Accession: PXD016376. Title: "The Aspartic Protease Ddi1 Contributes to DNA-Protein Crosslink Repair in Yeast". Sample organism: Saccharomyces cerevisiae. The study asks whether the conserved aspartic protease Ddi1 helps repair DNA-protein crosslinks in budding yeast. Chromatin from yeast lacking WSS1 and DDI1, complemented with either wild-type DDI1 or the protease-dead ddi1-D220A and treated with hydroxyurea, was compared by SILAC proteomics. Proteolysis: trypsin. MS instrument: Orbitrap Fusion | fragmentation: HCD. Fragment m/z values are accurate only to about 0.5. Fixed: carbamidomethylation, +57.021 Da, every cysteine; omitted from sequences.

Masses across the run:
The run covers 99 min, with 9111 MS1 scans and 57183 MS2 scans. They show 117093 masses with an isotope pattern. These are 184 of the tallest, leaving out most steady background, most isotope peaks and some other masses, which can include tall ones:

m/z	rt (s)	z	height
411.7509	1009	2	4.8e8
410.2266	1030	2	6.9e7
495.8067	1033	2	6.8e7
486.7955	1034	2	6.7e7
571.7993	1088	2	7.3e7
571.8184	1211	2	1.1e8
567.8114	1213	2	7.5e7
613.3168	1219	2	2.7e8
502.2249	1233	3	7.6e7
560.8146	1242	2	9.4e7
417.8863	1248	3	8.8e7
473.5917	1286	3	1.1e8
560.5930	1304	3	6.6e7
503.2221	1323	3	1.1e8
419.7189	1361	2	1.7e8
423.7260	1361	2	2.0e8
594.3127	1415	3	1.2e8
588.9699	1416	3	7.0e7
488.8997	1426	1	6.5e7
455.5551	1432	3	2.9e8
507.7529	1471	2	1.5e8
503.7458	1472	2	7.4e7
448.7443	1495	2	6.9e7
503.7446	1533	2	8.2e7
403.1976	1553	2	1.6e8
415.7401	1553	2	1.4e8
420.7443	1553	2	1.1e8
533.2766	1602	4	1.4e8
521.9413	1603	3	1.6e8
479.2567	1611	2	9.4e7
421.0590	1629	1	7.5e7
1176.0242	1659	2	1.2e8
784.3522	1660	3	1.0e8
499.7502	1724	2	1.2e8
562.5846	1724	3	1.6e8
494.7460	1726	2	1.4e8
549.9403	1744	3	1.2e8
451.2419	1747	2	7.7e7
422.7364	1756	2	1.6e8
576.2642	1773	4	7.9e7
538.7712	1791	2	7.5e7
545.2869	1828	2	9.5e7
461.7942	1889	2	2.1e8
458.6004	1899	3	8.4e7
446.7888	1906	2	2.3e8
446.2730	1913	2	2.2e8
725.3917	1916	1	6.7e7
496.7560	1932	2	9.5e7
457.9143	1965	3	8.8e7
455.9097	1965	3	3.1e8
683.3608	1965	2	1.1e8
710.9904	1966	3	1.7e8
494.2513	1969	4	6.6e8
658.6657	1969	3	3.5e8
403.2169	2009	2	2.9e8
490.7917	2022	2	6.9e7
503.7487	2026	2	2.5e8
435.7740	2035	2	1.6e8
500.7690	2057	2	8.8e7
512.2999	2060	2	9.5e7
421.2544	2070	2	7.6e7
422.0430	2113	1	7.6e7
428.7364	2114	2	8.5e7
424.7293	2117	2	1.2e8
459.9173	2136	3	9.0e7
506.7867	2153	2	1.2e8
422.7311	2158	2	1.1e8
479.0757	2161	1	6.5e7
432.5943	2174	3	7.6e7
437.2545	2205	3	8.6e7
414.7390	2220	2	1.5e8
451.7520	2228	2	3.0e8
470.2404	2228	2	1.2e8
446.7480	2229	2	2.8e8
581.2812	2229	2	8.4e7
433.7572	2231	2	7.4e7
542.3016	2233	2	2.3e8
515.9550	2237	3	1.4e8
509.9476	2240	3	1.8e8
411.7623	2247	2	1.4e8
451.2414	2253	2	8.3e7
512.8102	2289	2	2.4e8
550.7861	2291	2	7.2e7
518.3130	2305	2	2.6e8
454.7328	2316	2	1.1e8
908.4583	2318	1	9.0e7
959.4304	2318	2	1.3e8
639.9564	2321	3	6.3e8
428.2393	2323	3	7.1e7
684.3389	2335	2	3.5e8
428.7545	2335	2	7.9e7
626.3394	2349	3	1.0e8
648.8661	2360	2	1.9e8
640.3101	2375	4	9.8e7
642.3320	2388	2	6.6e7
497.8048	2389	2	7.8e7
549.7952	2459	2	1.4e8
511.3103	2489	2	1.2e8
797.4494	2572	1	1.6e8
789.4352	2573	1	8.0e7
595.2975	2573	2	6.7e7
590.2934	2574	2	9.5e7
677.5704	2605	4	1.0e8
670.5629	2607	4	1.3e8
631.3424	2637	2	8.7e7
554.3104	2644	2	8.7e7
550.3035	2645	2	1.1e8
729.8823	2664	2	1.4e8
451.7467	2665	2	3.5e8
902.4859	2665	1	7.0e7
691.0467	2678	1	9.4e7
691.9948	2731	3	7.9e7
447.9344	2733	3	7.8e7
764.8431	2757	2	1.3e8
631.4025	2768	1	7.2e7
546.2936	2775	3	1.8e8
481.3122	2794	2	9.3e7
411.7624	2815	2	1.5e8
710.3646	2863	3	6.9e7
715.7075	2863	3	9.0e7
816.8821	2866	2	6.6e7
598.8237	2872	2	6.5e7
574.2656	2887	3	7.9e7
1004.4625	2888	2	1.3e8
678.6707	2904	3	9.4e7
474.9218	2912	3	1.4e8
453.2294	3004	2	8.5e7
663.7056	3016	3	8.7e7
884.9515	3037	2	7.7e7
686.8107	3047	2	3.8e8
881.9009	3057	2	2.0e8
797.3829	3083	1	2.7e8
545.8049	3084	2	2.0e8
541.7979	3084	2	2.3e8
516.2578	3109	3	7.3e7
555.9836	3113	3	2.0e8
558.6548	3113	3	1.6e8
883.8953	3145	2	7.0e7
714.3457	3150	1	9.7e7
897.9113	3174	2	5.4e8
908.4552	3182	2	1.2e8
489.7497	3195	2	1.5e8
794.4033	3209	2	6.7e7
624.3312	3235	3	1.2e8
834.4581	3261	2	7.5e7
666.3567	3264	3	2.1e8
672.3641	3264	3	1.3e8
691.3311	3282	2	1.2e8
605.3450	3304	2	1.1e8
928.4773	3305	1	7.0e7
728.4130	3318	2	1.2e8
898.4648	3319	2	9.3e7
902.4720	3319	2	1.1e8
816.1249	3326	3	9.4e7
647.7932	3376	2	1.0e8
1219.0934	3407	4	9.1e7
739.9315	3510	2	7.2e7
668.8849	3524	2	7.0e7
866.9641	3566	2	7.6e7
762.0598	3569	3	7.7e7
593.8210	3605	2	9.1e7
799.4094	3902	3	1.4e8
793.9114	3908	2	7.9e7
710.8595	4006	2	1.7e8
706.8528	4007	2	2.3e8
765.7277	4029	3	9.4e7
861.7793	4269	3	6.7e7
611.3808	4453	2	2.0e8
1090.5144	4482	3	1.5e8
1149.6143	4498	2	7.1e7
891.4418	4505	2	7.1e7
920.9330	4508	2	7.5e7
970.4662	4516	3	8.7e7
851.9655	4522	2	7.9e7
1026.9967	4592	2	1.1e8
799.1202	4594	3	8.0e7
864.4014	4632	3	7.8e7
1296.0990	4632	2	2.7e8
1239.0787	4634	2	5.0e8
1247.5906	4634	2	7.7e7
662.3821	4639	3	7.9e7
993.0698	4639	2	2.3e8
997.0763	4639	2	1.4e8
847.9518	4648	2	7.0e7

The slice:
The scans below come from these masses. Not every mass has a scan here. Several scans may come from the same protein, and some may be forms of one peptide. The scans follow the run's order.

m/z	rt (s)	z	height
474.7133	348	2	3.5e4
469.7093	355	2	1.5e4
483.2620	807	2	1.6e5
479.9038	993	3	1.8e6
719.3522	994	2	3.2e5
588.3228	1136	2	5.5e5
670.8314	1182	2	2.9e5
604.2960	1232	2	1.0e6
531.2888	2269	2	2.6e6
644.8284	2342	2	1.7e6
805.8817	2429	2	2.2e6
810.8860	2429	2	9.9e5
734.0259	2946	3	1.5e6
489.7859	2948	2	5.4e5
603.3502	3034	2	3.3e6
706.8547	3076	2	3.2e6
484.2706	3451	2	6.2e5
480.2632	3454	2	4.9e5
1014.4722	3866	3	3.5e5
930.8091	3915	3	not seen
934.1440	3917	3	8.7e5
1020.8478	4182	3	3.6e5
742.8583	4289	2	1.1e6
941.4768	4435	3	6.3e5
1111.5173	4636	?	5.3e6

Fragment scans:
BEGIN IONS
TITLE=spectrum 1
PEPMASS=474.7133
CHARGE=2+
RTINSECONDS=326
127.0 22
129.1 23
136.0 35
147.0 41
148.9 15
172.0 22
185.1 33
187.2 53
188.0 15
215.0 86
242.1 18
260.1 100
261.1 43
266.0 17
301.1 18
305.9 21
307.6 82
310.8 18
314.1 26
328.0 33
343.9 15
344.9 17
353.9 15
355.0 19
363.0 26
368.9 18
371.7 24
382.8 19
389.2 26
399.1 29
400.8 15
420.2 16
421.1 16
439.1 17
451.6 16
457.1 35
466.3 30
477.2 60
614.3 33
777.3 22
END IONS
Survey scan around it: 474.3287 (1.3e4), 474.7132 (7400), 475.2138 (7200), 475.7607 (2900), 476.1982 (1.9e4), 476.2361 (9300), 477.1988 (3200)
Peak identities: 136.0 is Y immonium | 172.0 is b2+ | 185.1 is y1+ | 307.6 is y4++ | 314.1 is y2+ | 382.8 is b6++ | 389.2 is y5++ | 477.2 is y3+ | 614.3 is y4+ | 777.3 is y5+
Sequences that fit: {"GNYHYER(+10)": 0.99}
Protein: NADH-cytochrome b5 reductase 1 (CBR1, P38626)

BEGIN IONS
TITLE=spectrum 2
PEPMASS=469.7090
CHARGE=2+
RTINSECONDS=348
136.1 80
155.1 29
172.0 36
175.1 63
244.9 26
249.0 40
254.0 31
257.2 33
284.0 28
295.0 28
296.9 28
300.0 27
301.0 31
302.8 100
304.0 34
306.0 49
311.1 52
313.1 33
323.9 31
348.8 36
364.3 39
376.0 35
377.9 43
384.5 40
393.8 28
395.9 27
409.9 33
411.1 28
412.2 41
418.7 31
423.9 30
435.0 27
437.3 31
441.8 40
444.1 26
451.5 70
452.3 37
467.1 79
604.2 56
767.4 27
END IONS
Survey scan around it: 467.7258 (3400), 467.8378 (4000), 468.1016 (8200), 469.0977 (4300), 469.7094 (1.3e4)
Compared with scan 1, the neutral mass is about 10.01 Da lighter. The peaks in common include that scan's b2+. Moved by the same mass, divided by the ion's charge: scan 1's y1+ to 175.1, y3+ to 467.1, y4+ to 604.2, y4++ to 302.8, y5+ to 767.4.
Peak identities: 136.1 is Y immonium | 155.1 is b2-NH3+ | 172.0 is b2+ | 175.1 is y1+ | 302.8 is y4++ | 444.1 is a4+ | 467.1 is y3+ | 604.2 is y4+ | 767.4 is y5+
Sequences that fit: {"GNYHYER": 0.98}
Protein: NADH-cytochrome b5 reductase 1 (CBR1, P38626)

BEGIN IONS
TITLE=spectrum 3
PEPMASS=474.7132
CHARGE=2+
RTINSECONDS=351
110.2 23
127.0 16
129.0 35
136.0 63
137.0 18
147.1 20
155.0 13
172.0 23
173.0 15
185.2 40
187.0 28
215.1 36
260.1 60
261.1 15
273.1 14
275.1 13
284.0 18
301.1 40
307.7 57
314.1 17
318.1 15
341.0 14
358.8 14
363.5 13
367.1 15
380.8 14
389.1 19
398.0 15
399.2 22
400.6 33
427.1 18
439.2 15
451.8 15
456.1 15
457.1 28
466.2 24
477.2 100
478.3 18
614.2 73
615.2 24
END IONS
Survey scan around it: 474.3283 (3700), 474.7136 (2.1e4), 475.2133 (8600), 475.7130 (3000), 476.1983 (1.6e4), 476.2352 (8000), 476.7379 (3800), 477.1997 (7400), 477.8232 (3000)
Same precursor as scan 1 and at about the same time. The peaks in common include scan 1's b2+, y1+, y2+, y3+, y4+, y4++ and y5++.
Peak identities: 136.0 is Y immonium | 155.0 is b2-NH3+ | 172.0 is b2+ | 185.2 is y1+ | 307.7 is y4++ | 314.1 is y2+ | 318.1 is b3-NH3+ or b5++ | 389.1 is y5++ | 477.2 is y3+ | 478.3 is y3+ isotope | 614.2 is y4+ | 615.2 is y4+ isotope
Sequences that fit: {"GNYHYER(+10)": 0.99}
Protein: NADH-cytochrome b5 reductase 1 (CBR1, P38626)

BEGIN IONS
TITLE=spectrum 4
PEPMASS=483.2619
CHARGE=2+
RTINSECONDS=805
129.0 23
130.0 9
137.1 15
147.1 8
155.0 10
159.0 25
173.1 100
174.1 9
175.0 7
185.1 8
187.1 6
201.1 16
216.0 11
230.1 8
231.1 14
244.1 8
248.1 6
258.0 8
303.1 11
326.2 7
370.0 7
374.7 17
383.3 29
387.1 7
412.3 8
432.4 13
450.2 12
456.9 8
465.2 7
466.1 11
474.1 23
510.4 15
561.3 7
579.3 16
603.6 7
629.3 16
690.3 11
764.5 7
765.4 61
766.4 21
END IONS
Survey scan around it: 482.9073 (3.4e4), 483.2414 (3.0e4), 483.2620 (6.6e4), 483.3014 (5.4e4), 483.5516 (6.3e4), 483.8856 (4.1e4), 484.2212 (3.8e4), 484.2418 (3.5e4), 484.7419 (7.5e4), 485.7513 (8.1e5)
Peak identities: 137.1 is y1-H2O+ | 155.0 is y1+ | 159.0 is W immonium | 173.1 is a2+ | 201.1 is b2+ | 303.1 is y2-H2O+ | 383.3 is y5++ | 387.1 is b3+ | 450.2 is y3+ | 474.1 is parent-H2O++ | 561.3 is y4-H2O+ | 579.3 is y4+ | 765.4 is y5+ | 766.4 is y5+ isotope
Sequences that fit: {"TVWEER(+10)K(+8)": 0.99}
Protein: Superoxide dismutase 1 copper chaperone (CCS1, P40202)

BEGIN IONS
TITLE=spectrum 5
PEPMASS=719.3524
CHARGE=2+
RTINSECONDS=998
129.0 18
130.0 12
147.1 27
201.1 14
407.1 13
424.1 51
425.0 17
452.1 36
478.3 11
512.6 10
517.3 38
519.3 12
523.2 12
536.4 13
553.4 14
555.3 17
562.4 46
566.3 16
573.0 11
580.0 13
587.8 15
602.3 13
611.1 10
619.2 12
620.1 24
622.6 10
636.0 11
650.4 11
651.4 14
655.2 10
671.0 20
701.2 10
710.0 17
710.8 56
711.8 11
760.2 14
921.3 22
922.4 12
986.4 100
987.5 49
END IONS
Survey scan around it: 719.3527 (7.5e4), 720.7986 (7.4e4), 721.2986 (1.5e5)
Peak identities: 129.0 is y1-H2O+ | 147.1 is y1+ | 201.1 is b2+ | 424.1 is a4+ | 452.1 is b4+ | 517.3 is y5+ | 553.4 is b10++ or y10-H2O++ | 562.4 is y10++ | 619.2 is y11++ | 760.2 is y7+ | 921.3 is b8+ | 922.4 is b8+ isotope | 986.4 is y9+ | 987.5 is y9+ isotope
Sequences that fit: {"SLNHPENEPSSVK": 0.99}
Protein: Superoxide dismutase 1 copper chaperone (CCS1, P40202)

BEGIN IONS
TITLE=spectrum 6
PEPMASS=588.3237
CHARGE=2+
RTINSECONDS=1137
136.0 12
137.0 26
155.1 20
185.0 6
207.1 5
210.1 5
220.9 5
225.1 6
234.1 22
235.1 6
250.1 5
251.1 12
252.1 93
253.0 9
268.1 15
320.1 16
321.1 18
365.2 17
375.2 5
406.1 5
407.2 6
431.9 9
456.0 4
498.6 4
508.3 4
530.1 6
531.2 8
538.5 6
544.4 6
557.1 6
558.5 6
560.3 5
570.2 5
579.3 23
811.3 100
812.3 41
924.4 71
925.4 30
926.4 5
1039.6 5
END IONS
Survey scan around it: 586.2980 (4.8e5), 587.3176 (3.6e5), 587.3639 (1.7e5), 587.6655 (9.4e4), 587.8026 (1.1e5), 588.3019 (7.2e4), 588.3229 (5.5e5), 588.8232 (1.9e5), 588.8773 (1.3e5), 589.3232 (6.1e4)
Peak identities: 137.0 is y1-H2O+ | 155.1 is y1+ | 234.1 is y2-H2O+ | 252.1 is y2+ | 365.2 is y3+ | 431.9 is y7++ | 579.3 is parent-H2O++ | 811.3 is b7+ | 812.3 is b7+ isotope | 924.4 is b8+ | 925.4 is b8+ isotope
Sequences that fit: {"VVDR(+10)ESDIPK(+8)": 0.99}
Protein: Proteasome subunit beta type-7 (PRE4, P30657)

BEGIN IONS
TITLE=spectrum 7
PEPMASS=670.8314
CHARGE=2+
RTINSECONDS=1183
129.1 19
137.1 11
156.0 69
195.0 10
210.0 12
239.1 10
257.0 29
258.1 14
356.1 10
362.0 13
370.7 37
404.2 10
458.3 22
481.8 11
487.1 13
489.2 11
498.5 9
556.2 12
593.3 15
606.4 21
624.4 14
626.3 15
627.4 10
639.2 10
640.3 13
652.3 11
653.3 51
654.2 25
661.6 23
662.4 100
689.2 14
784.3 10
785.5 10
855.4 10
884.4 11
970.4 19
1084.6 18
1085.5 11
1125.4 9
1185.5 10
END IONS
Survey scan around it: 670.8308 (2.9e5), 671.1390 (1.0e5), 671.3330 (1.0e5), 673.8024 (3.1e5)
Peak identities: 129.1 is a1+ | 156.0 is y1+ | 239.1 is y2-H2O+ | 257.0 is y2+ | 258.1 is b2+ | 458.3 is y4+ | 652.3 is b6-H2O+ | 653.3 is b6-NH3+ | 661.6 is parent-H2O++ | 784.3 is b7+ | 855.4 is a8+ | 970.4 is b9+ | 1084.6 is b10+ | 1085.5 is b10+ isotope | 1185.5 is b11+
Sequences that fit: {"RTSPIDNVSNTH": 0.99}
Protein: Mediator of RNA polymerase II transcription subunit 10 (NUT2, Q06213)

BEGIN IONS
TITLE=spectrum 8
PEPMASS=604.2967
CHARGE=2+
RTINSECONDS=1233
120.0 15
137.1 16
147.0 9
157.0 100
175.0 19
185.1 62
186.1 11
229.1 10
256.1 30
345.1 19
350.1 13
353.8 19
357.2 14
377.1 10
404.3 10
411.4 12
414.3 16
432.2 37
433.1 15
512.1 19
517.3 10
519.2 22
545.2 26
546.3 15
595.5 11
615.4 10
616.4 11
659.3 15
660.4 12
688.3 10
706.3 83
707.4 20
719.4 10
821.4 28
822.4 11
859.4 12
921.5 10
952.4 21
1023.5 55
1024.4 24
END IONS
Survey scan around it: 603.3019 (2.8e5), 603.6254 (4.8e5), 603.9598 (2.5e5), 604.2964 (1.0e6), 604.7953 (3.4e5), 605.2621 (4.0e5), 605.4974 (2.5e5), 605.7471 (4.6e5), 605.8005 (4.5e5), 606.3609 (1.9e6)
Peak identities: 137.1 is y1-H2O+ | 157.0 is a2+ | 185.1 is b2+ | 256.1 is y2+ or b3+ | 353.8 is y6++ | 357.2 is y3+ | 411.4 is y7++ | 512.1 is y9++ | 595.5 is parent-H2O++ | 688.3 is y6-H2O+ | 706.3 is y6+ | 707.4 is y6+ isotope | 821.4 is y7+ | 822.4 is y7+ isotope | 952.4 is y8+ or b9+ | 1023.5 is y9+ | 1024.4 is y9+ isotope
Sequences that fit: {"AIAMDPHDTTK(+8)": 0.99}
Protein: NADH-cytochrome b5 reductase 1 (CBR1, P38626)

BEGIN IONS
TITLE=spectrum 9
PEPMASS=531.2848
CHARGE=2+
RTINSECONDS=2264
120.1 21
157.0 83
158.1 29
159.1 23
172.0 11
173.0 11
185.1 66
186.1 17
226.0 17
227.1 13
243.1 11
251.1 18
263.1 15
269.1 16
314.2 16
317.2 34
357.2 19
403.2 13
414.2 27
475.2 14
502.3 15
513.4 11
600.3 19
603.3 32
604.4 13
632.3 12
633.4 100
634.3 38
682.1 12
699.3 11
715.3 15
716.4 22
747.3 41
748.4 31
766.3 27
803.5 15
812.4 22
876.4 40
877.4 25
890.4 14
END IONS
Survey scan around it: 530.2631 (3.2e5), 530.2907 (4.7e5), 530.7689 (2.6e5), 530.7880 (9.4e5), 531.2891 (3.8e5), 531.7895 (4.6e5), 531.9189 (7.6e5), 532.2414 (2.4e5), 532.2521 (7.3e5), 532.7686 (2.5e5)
Peak identities: 120.1 is F immonium | 172.0 is b2+ | 185.1 is y1+ | 314.2 is y2-H2O+ | 403.2 is y3+ | 502.3 is y4+ | 603.3 is y5+ | 604.4 is y5+ isotope | 699.3 is y6-NH3+ | 716.4 is y6+ | 803.5 is y7+ | 890.4 is y8+
Sequences that fit: {"GNSSLTVAFR(+10)": 0.99}
Protein: Vacuolar import and degradation protein 27 (VID27, P40157)

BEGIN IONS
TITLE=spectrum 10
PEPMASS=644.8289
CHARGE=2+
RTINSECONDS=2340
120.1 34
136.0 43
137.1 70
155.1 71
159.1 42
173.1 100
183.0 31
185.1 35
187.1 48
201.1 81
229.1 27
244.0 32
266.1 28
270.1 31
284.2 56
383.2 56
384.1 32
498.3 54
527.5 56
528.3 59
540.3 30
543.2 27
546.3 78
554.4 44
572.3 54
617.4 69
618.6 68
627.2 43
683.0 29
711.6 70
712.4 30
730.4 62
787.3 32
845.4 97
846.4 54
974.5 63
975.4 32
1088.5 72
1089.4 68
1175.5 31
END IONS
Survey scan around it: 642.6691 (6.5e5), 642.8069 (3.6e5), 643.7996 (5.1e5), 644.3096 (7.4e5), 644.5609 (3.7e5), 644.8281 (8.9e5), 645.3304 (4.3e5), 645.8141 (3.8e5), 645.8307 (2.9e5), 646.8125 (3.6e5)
Peak identities: 136.0 is Y immonium | 137.1 is y1-H2O+ | 155.1 is y1+ | 173.1 is a2+ | 183.0 is b2-H2O+ | 201.1 is b2+ | 266.1 is y2-H2O+ | 284.2 is y2+ | 383.2 is y3+ | 546.3 is y4+ | 617.4 is y5+ | 730.4 is y6+ | 845.4 is y7+ | 846.4 is y7+ isotope | 974.5 is y8+ | 975.4 is y8+ isotope | 1088.5 is y9+ | 1175.5 is y10+
Sequences that fit: {"LSNEDLAYVEK(+8)": 0.99}
Protein: Actin cytoskeleton-regulatory complex protein SLA1 (SLA1, P32790)

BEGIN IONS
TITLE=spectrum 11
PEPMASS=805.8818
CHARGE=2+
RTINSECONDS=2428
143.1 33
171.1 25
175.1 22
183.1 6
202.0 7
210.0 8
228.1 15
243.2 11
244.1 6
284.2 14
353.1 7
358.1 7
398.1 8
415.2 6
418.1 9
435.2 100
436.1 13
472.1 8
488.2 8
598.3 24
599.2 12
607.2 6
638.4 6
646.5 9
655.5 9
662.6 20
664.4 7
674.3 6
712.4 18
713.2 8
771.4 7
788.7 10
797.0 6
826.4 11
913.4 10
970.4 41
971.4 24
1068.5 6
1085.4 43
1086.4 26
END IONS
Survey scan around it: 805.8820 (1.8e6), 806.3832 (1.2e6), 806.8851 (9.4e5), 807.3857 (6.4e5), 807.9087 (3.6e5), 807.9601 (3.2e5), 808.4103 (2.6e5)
Peak identities: 143.1 is a2+ | 171.1 is b2+ | 175.1 is y1+ | 284.2 is b3+ | 398.1 is b4+ | 418.1 is y3-NH3+ | 435.2 is y3+ | 436.1 is y3+ isotope | 598.3 is y4+ | 599.2 is y4+ isotope | 607.2 is y10++ | 664.4 is y11++ | 712.4 is y5+ | 713.2 is y5+ isotope | 797.0 is parent-H2O++ | 826.4 is y6+ | 913.4 is y7+ | 970.4 is y8+ | 971.4 is y8+ isotope | 1068.5 is y9-NH3+ | 1085.4 is y9+ | 1086.4 is y9+ isotope
Sequences that fit: {"GILNQDGSNNYPYR": 0.99}
Protein: Vacuolar import and degradation protein 27 (VID27, P40157)

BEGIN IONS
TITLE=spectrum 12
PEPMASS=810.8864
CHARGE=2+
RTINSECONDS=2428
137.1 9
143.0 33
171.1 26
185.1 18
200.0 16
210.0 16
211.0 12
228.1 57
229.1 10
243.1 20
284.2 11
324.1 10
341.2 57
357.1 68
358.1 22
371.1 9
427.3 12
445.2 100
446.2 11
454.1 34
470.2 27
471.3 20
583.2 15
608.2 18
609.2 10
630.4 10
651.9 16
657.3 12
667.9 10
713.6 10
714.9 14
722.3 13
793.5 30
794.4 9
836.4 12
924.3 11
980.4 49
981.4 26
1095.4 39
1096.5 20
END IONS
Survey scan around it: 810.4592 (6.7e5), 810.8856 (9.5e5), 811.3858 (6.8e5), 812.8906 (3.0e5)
Relative to scan 11, this peptide measures about 10.01 Da heavier. Shared peaks include scan 11's b2+ and b3+. Shifted by that mass: scan 11's y1+ to 185.1, y3+ to 445.2, y4+ to 608.2, y5+ to 722.3, y6+ to 836.4.
Peak identities: 143.0 is a2+ | 171.1 is b2+ | 185.1 is y1+ | 284.2 is b3+ | 427.3 is y3-H2O+ | 445.2 is y3+ | 446.2 is y3+ isotope | 608.2 is y4+ | 609.2 is y4+ isotope | 722.3 is y5+ | 836.4 is y6+ | 980.4 is y8+ | 981.4 is y8+ isotope | 1095.4 is y9+ | 1096.5 is y9+ isotope
Sequences that fit: {"GILNQDGSNNYPYR(+10)": 0.99}
Protein: Vacuolar import and degradation protein 27 (VID27, P40157)

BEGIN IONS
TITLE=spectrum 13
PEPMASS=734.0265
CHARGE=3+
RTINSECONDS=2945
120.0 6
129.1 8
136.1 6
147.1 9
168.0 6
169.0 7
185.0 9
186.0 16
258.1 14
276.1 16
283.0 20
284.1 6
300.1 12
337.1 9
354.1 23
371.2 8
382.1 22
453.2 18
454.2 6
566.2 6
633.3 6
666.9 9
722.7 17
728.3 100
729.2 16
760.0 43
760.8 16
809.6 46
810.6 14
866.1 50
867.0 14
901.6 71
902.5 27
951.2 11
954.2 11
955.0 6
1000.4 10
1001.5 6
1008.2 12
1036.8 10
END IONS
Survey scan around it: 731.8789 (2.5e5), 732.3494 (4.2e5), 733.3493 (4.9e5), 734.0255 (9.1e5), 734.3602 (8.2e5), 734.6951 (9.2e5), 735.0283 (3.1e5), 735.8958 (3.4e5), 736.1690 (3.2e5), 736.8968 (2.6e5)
Peak identities: 129.1 is y1-H2O+ | 147.1 is y1+ | 168.0 is b2-H2O+ | 169.0 is b2-NH3+ | 186.0 is b2+ | 258.1 is y2-H2O+ | 276.1 is y2+ | 283.0 is b3-NH3+ | 300.1 is b3+ | 371.2 is a4+ | 382.1 is b4-NH3+ or y6++ | 453.2 is b5-NH3+ | 454.2 is b5-NH3+ isotope | 566.2 is b6-NH3+ | 666.9 is y11++ | 728.3 is parent-H2O+++ | 760.0 is y12++ | 809.6 is y13++ | 866.1 is y14++ | 901.6 is y15++ | 951.2 is y16++ | 954.2 is b17-H2O++ | 1008.2 is y17++ | 1036.8 is y18++
Sequences that fit: {"QGNVALVWENLRGDEQDEK": 0.99}
Protein: Vacuolar import and degradation protein 27 (VID27, P40157)

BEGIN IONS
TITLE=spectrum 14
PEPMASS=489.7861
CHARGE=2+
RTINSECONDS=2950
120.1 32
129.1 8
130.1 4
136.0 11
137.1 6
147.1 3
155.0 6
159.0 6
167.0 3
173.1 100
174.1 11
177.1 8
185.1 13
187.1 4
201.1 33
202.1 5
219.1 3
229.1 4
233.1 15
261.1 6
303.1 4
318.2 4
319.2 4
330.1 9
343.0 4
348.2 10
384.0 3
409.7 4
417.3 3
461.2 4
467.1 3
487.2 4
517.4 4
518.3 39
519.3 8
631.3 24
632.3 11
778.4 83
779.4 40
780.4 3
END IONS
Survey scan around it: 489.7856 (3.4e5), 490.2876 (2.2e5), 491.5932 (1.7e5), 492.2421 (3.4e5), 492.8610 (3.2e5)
Peak identities: 120.1 is F immonium | 136.0 is Y immonium | 167.0 is y1-H2O+ | 173.1 is a2+ | 185.1 is y1+ | 201.1 is b2+ | 330.1 is b3-H2O+ or y2-H2O+ | 348.2 is y2+ or b3+ | 518.3 is y4+ | 519.3 is y4+ isotope | 631.3 is y5+ or b6+ | 778.4 is y6+ | 779.4 is y6+ isotope
Sequences that fit: {"TVFLGIYR(+10)": 0.99}
Protein: Actin cytoskeleton-regulatory complex protein SLA1 (SLA1, P32790)

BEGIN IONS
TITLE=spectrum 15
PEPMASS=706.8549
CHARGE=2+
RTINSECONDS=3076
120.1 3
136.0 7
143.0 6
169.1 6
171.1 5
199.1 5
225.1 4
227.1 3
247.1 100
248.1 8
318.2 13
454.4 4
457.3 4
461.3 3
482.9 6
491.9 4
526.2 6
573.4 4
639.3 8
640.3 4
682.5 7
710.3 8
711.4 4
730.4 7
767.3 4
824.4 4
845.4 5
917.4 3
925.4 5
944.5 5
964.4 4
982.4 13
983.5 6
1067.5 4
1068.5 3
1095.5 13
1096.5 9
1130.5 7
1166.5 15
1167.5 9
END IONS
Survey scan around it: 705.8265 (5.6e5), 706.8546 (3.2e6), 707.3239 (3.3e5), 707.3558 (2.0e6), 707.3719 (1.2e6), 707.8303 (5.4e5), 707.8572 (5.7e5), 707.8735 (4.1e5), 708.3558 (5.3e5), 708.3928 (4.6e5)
Peak identities: 225.1 is b2+ | 247.1 is y2+ | 318.2 is y3+ | 526.2 is b5+ | 639.3 is b6+ | 640.3 is b6+ isotope | 710.3 is b7+ | 711.4 is b7+ isotope | 767.3 is b8+ | 824.4 is b9+ | 925.4 is b10+ | 964.4 is b11-H2O+ | 982.4 is b11+ | 983.5 is b11+ isotope | 1067.5 is a12+ | 1095.5 is b12+ | 1096.5 is b12+ isotope | 1166.5 is b13+ | 1167.5 is b13+ isotope
Sequences that fit: {"SHLGMIAGGTGIAPM": 0.99}
Protein: NADH-cytochrome b5 reductase 1 (CBR1, P38626)

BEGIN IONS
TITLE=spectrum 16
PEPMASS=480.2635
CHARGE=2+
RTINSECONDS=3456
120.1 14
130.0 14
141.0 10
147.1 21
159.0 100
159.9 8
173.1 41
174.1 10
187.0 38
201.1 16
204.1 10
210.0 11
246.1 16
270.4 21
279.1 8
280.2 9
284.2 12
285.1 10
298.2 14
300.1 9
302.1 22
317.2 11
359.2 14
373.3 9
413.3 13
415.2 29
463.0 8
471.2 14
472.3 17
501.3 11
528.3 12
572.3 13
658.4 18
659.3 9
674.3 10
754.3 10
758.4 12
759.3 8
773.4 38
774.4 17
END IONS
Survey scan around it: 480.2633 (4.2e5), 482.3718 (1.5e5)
Peak identities: 130.0 is y1-NH3+ | 147.1 is y1+ | 187.0 is b2+ | 246.1 is y2+ | 302.1 is b3+ | 359.2 is y3+ | 471.2 is parent-H2O++ | 472.3 is y4+ | 658.4 is y5+ | 659.3 is y5+ isotope | 773.4 is y6+ | 774.4 is y6+ isotope
Sequences that fit: {"DADWLLVK": 0.99}
Protein: Actin cytoskeleton-regulatory complex protein SLA1 (SLA1, P32790)

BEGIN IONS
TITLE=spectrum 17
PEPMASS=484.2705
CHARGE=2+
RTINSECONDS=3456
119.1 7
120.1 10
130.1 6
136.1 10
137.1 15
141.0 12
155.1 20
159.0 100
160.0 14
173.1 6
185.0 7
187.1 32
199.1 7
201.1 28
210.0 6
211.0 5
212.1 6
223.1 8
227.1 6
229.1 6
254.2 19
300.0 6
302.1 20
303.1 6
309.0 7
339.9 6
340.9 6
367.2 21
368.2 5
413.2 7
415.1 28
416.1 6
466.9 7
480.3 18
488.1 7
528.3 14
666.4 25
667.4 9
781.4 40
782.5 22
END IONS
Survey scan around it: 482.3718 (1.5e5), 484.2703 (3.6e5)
Relative to scan 16, this peptide measures about 8.01 Da heavier. The peaks in common include scan 16's b2+ and b3+. Shifted by that mass: that scan's y1+ to 155.1, y2+ to 254.2, y3+ to 367.2, y4+ to 480.3, y5+ to 666.4.
Peak identities: 137.1 is y1-H2O+ | 155.1 is y1+ | 187.1 is b2+ | 254.2 is y2+ | 302.1 is b3+ | 367.2 is y3+ | 368.2 is y3+ isotope | 480.3 is y4+ | 488.1 is b4+ | 666.4 is y5+ | 667.4 is y5+ isotope | 781.4 is y6+ | 782.5 is y6+ isotope
Sequences that fit: {"DADWLLVK(+8)": 0.99}
Protein: Actin cytoskeleton-regulatory complex protein SLA1 (SLA1, P32790)

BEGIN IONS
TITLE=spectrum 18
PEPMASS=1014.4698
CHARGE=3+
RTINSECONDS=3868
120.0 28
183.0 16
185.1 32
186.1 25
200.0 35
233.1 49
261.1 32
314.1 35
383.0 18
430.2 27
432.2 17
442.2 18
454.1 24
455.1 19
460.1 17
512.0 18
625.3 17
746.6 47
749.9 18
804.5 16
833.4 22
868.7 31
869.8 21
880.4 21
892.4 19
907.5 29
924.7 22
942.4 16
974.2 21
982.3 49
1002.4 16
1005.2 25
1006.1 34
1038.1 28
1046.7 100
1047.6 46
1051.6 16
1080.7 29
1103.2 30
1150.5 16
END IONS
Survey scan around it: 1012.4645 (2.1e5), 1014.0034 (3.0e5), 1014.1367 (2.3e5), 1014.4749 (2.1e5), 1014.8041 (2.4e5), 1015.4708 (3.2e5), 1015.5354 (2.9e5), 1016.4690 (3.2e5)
Peak identities: 120.0 is F immonium | 233.1 is a2+ | 261.1 is b2+ | 314.1 is b3-H2O+ or y2-NH3+ | 430.2 is y3+ | 432.2 is a4+ | 442.2 is b4-H2O+ | 460.1 is b4+ | 512.0 is y8++ | 625.3 is y10++ | 746.6 is y12++ | 868.7 is y14++ | 907.5 is y7+ | 982.3 is y16++ | 1046.7 is y17++ | 1103.2 is y18++
Sequences that fit: {"EMAQFDNIENLEDLENIDYQADVRR isolated at M+1": 0.98}
Protein: Protein LTV1 (LTV1, P34078)

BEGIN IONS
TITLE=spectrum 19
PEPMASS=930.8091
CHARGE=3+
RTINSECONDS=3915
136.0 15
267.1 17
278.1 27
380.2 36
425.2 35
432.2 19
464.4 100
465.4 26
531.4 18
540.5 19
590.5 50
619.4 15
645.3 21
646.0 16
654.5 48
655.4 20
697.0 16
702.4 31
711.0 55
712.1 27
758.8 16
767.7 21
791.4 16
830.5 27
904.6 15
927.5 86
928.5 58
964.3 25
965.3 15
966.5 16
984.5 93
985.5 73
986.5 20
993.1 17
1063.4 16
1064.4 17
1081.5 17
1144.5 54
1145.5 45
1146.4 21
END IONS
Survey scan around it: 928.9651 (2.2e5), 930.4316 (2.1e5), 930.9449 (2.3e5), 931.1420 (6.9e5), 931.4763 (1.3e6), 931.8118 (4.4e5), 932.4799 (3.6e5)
Peak identities: 267.1 is b2+ | 380.2 is b3+ | 432.2 is y4+ | 464.4 is y9++ | 531.4 is y5+ | 590.5 is b11++ | 619.4 is b6+ | 645.3 is y6-NH3+ | 654.5 is b12++ | 711.0 is b13++ | 767.7 is b14++ | 830.5 is y8+ | 927.5 is y9+ | 928.5 is y9+ isotope | 966.5 is b9+ or y10-H2O+ | 984.5 is y10+ | 985.5 is y10+ isotope | 1063.4 is b10-NH3+ | 1144.5 is y11+ | 1145.5 is y11+ isotope
Sequences that fit: {"EHLPAATMDNVQILICGPPAMVASVR": 0.99}
Protein: NADH-cytochrome b5 reductase 1 (CBR1, P38626)

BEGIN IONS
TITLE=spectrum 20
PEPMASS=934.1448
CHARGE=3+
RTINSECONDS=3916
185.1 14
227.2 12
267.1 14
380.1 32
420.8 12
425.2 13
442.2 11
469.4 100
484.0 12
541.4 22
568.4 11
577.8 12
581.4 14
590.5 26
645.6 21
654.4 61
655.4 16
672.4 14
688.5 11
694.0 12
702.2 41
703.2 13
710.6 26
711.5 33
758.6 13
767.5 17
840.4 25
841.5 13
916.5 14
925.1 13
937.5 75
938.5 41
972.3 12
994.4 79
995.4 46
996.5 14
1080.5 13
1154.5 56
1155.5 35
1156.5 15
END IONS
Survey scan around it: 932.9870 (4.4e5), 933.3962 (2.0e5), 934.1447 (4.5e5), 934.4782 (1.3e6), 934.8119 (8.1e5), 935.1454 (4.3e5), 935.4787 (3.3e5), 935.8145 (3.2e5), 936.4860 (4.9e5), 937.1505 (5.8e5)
Compared with scan 19, the neutral mass is about 10.01 Da heavier. Shared peaks include that scan's b2+, b3+, b11++ and b14++. Moved by the same mass, divided by the ion's charge: scan 19's y4+ to 442.2, y5+ to 541.4, y8+ to 840.4, y9+ to 937.5, y9++ to 469.4.
Peak identities: 185.1 is y1+ | 267.1 is b2+ | 380.1 is b3+ | 420.8 is y8++ | 425.2 is y4-NH3+ | 442.2 is y4+ | 469.4 is y9++ | 541.4 is y5+ | 577.8 is y11++ | 590.5 is b11++ | 654.4 is b12++ or y6-H2O+ | 672.4 is y6+ | 758.6 is b14-H2O++ | 767.5 is b14++ | 840.4 is y8+ | 841.5 is y8+ isotope | 937.5 is y9+ | 938.5 is y9+ isotope | 994.4 is y10+ | 995.4 is y10+ isotope | 1080.5 is b10+ | 1154.5 is y11+ | 1155.5 is y11+ isotope
Sequences that fit: {"EHLPAATMDNVQILICGPPAMVASVR(+10)": 0.99}
Protein: NADH-cytochrome b5 reductase 1 (CBR1, P38626)

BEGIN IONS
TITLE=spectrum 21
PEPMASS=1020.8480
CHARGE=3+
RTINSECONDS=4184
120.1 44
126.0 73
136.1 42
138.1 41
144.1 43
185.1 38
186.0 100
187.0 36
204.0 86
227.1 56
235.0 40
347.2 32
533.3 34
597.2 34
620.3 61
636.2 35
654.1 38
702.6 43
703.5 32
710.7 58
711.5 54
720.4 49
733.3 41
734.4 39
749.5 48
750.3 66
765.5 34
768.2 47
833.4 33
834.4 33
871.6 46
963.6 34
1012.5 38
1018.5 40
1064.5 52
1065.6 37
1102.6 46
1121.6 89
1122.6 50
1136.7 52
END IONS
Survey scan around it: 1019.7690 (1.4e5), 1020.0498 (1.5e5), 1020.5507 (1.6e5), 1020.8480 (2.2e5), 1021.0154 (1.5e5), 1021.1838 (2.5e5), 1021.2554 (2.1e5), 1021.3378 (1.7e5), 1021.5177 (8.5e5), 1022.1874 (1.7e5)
Peak identities: 120.1 is F immonium | 136.1 is Y immonium | 235.0 is b2+ | 347.2 is y3+ | 533.3 is y4+ | 597.2 is b5+ | 620.3 is y5+ | 636.2 is b6-H2O+ | 733.3 is y6+ | 1064.5 is y9+ | 1065.6 is y9+ isotope | 1121.6 is y10+ | 1122.6 is y10+ isotope
Sequences that fit: {"AYFNTGIGQQEQTIVTSTGPYAISWSLK": 0.90}
Protein: Vacuolar import and degradation protein 27 (VID27, P40157)

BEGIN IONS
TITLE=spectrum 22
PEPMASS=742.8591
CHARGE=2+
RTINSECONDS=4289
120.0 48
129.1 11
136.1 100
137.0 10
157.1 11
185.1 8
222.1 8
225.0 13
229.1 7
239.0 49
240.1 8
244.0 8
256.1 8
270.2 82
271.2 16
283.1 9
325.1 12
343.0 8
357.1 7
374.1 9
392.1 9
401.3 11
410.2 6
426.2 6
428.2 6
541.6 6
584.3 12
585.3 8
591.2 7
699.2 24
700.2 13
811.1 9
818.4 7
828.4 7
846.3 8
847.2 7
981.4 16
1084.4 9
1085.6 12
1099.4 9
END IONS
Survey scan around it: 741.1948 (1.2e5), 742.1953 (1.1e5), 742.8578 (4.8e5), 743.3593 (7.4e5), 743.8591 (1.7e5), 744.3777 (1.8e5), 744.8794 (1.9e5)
Peak identities: 120.0 is F immonium | 129.1 is a2+ | 136.1 is Y immonium | 157.1 is b2+ | 222.1 is y2-NH3+ | 239.0 is y2+ | 270.2 is b3+ | 401.3 is b4+ | 585.3 is b6+ | 828.4 is a9+ | 1084.4 is y10+ | 1099.4 is b11+
Sequences that fit: {"GVLMPSASLQDFYG": 0.90}
Protein: Vacuolar import and degradation protein 27 (VID27, P40157)

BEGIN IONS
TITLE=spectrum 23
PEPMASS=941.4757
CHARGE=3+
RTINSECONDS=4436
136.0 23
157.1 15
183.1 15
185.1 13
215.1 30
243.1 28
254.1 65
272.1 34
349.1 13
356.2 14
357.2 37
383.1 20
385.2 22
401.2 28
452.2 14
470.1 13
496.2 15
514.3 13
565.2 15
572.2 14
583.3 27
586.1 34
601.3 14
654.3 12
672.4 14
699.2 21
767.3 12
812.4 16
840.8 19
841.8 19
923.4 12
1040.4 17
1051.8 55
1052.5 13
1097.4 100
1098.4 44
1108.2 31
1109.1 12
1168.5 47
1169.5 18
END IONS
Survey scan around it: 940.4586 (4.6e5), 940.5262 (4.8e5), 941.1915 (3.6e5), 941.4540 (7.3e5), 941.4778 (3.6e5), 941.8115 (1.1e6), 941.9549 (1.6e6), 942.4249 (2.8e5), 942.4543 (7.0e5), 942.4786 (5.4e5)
Peak identities: 136.0 is Y immonium | 157.1 is y1-H2O+ | 215.1 is a2+ | 243.1 is b2+ | 923.4 is y8+ | 1051.8 is y19++ | 1108.2 is y20++
Sequences that fit: {"EIYTTLGNQMLSAHNIIESIANFSR": 0.60}
Protein: Nucleoporin NUP85 (NUP85, P46673), if the peptide is right

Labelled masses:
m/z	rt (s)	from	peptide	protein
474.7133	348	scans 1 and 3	GNYHYER(+10)	CBR1
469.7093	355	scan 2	GNYHYER	CBR1
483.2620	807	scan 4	TVWEER(+10)K(+8)	CCS1
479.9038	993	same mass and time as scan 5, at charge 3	SLNHPENEPSSVK	CCS1
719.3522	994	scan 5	SLNHPENEPSSVK	CCS1
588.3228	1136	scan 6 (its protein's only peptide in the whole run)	VVDR(+10)ESDIPK(+8)	PRE4 (rests on one peptide)
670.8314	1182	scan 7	RTSPIDNVSNTH	NUT2
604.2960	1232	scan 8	AIAMDPHDTTK(+8)	CBR1
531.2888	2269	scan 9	GNSSLTVAFR(+10)	VID27
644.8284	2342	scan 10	LSNEDLAYVEK(+8)	SLA1
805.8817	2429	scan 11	GILNQDGSNNYPYR	VID27
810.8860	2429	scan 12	GILNQDGSNNYPYR(+10)	VID27
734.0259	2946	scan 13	QGNVALVWENLRGDEQDEK	VID27
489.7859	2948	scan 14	TVFLGIYR(+10)	SLA1
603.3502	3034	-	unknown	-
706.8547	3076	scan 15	SHLGMIAGGTGIAPM	CBR1
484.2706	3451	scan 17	DADWLLVK(+8)	SLA1
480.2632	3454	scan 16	DADWLLVK	SLA1
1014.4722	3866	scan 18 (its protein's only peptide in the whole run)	EMAQFDNIENLEDLENIDYQADVRR isolated at M+1	LTV1 (rests on one peptide)
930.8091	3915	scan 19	EHLPAATMDNVQILICGPPAMVASVR	CBR1
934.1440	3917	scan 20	EHLPAATMDNVQILICGPPAMVASVR(+10)	CBR1
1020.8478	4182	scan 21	AYFNTGIGQQEQTIVTSTGPYAISWSLK	VID27
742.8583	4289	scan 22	GVLMPSASLQDFYG	VID27
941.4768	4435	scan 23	EIYTTLGNQMLSAHNIIESIANFSR (uncertain)	NUP85, if the peptide is right
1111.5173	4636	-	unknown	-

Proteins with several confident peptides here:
- Scans 1, 2, 3, 8, 15, 19 and 20: 4 peptides of NADH-cytochrome b5 reductase 1 (CBR1, P38626). These scans cover residues 137-143, 147-161, 167-177 and 235-260 of its 284 residues.
- Scans 4 and 5: 2 peptides of Superoxide dismutase 1 copper chaperone (CCS1, P40202). These scans cover residues 195-207 and 235-241 of its 249 residues.
- Scans 9, 11, 12, 13, 21 and 22: 5 peptides of Vacuolar import and degradation protein 27 (VID27, P40157). These scans cover residues 114-132, 419-428, 685-726 and 769-782 of its 782 residues.
- Scans 10, 14, 16 and 17: 3 peptides of Actin cytoskeleton-regulatory complex protein SLA1 (SLA1, P32790). These scans cover residues 2-9, 105-112 and 538-548 of its 1244 residues.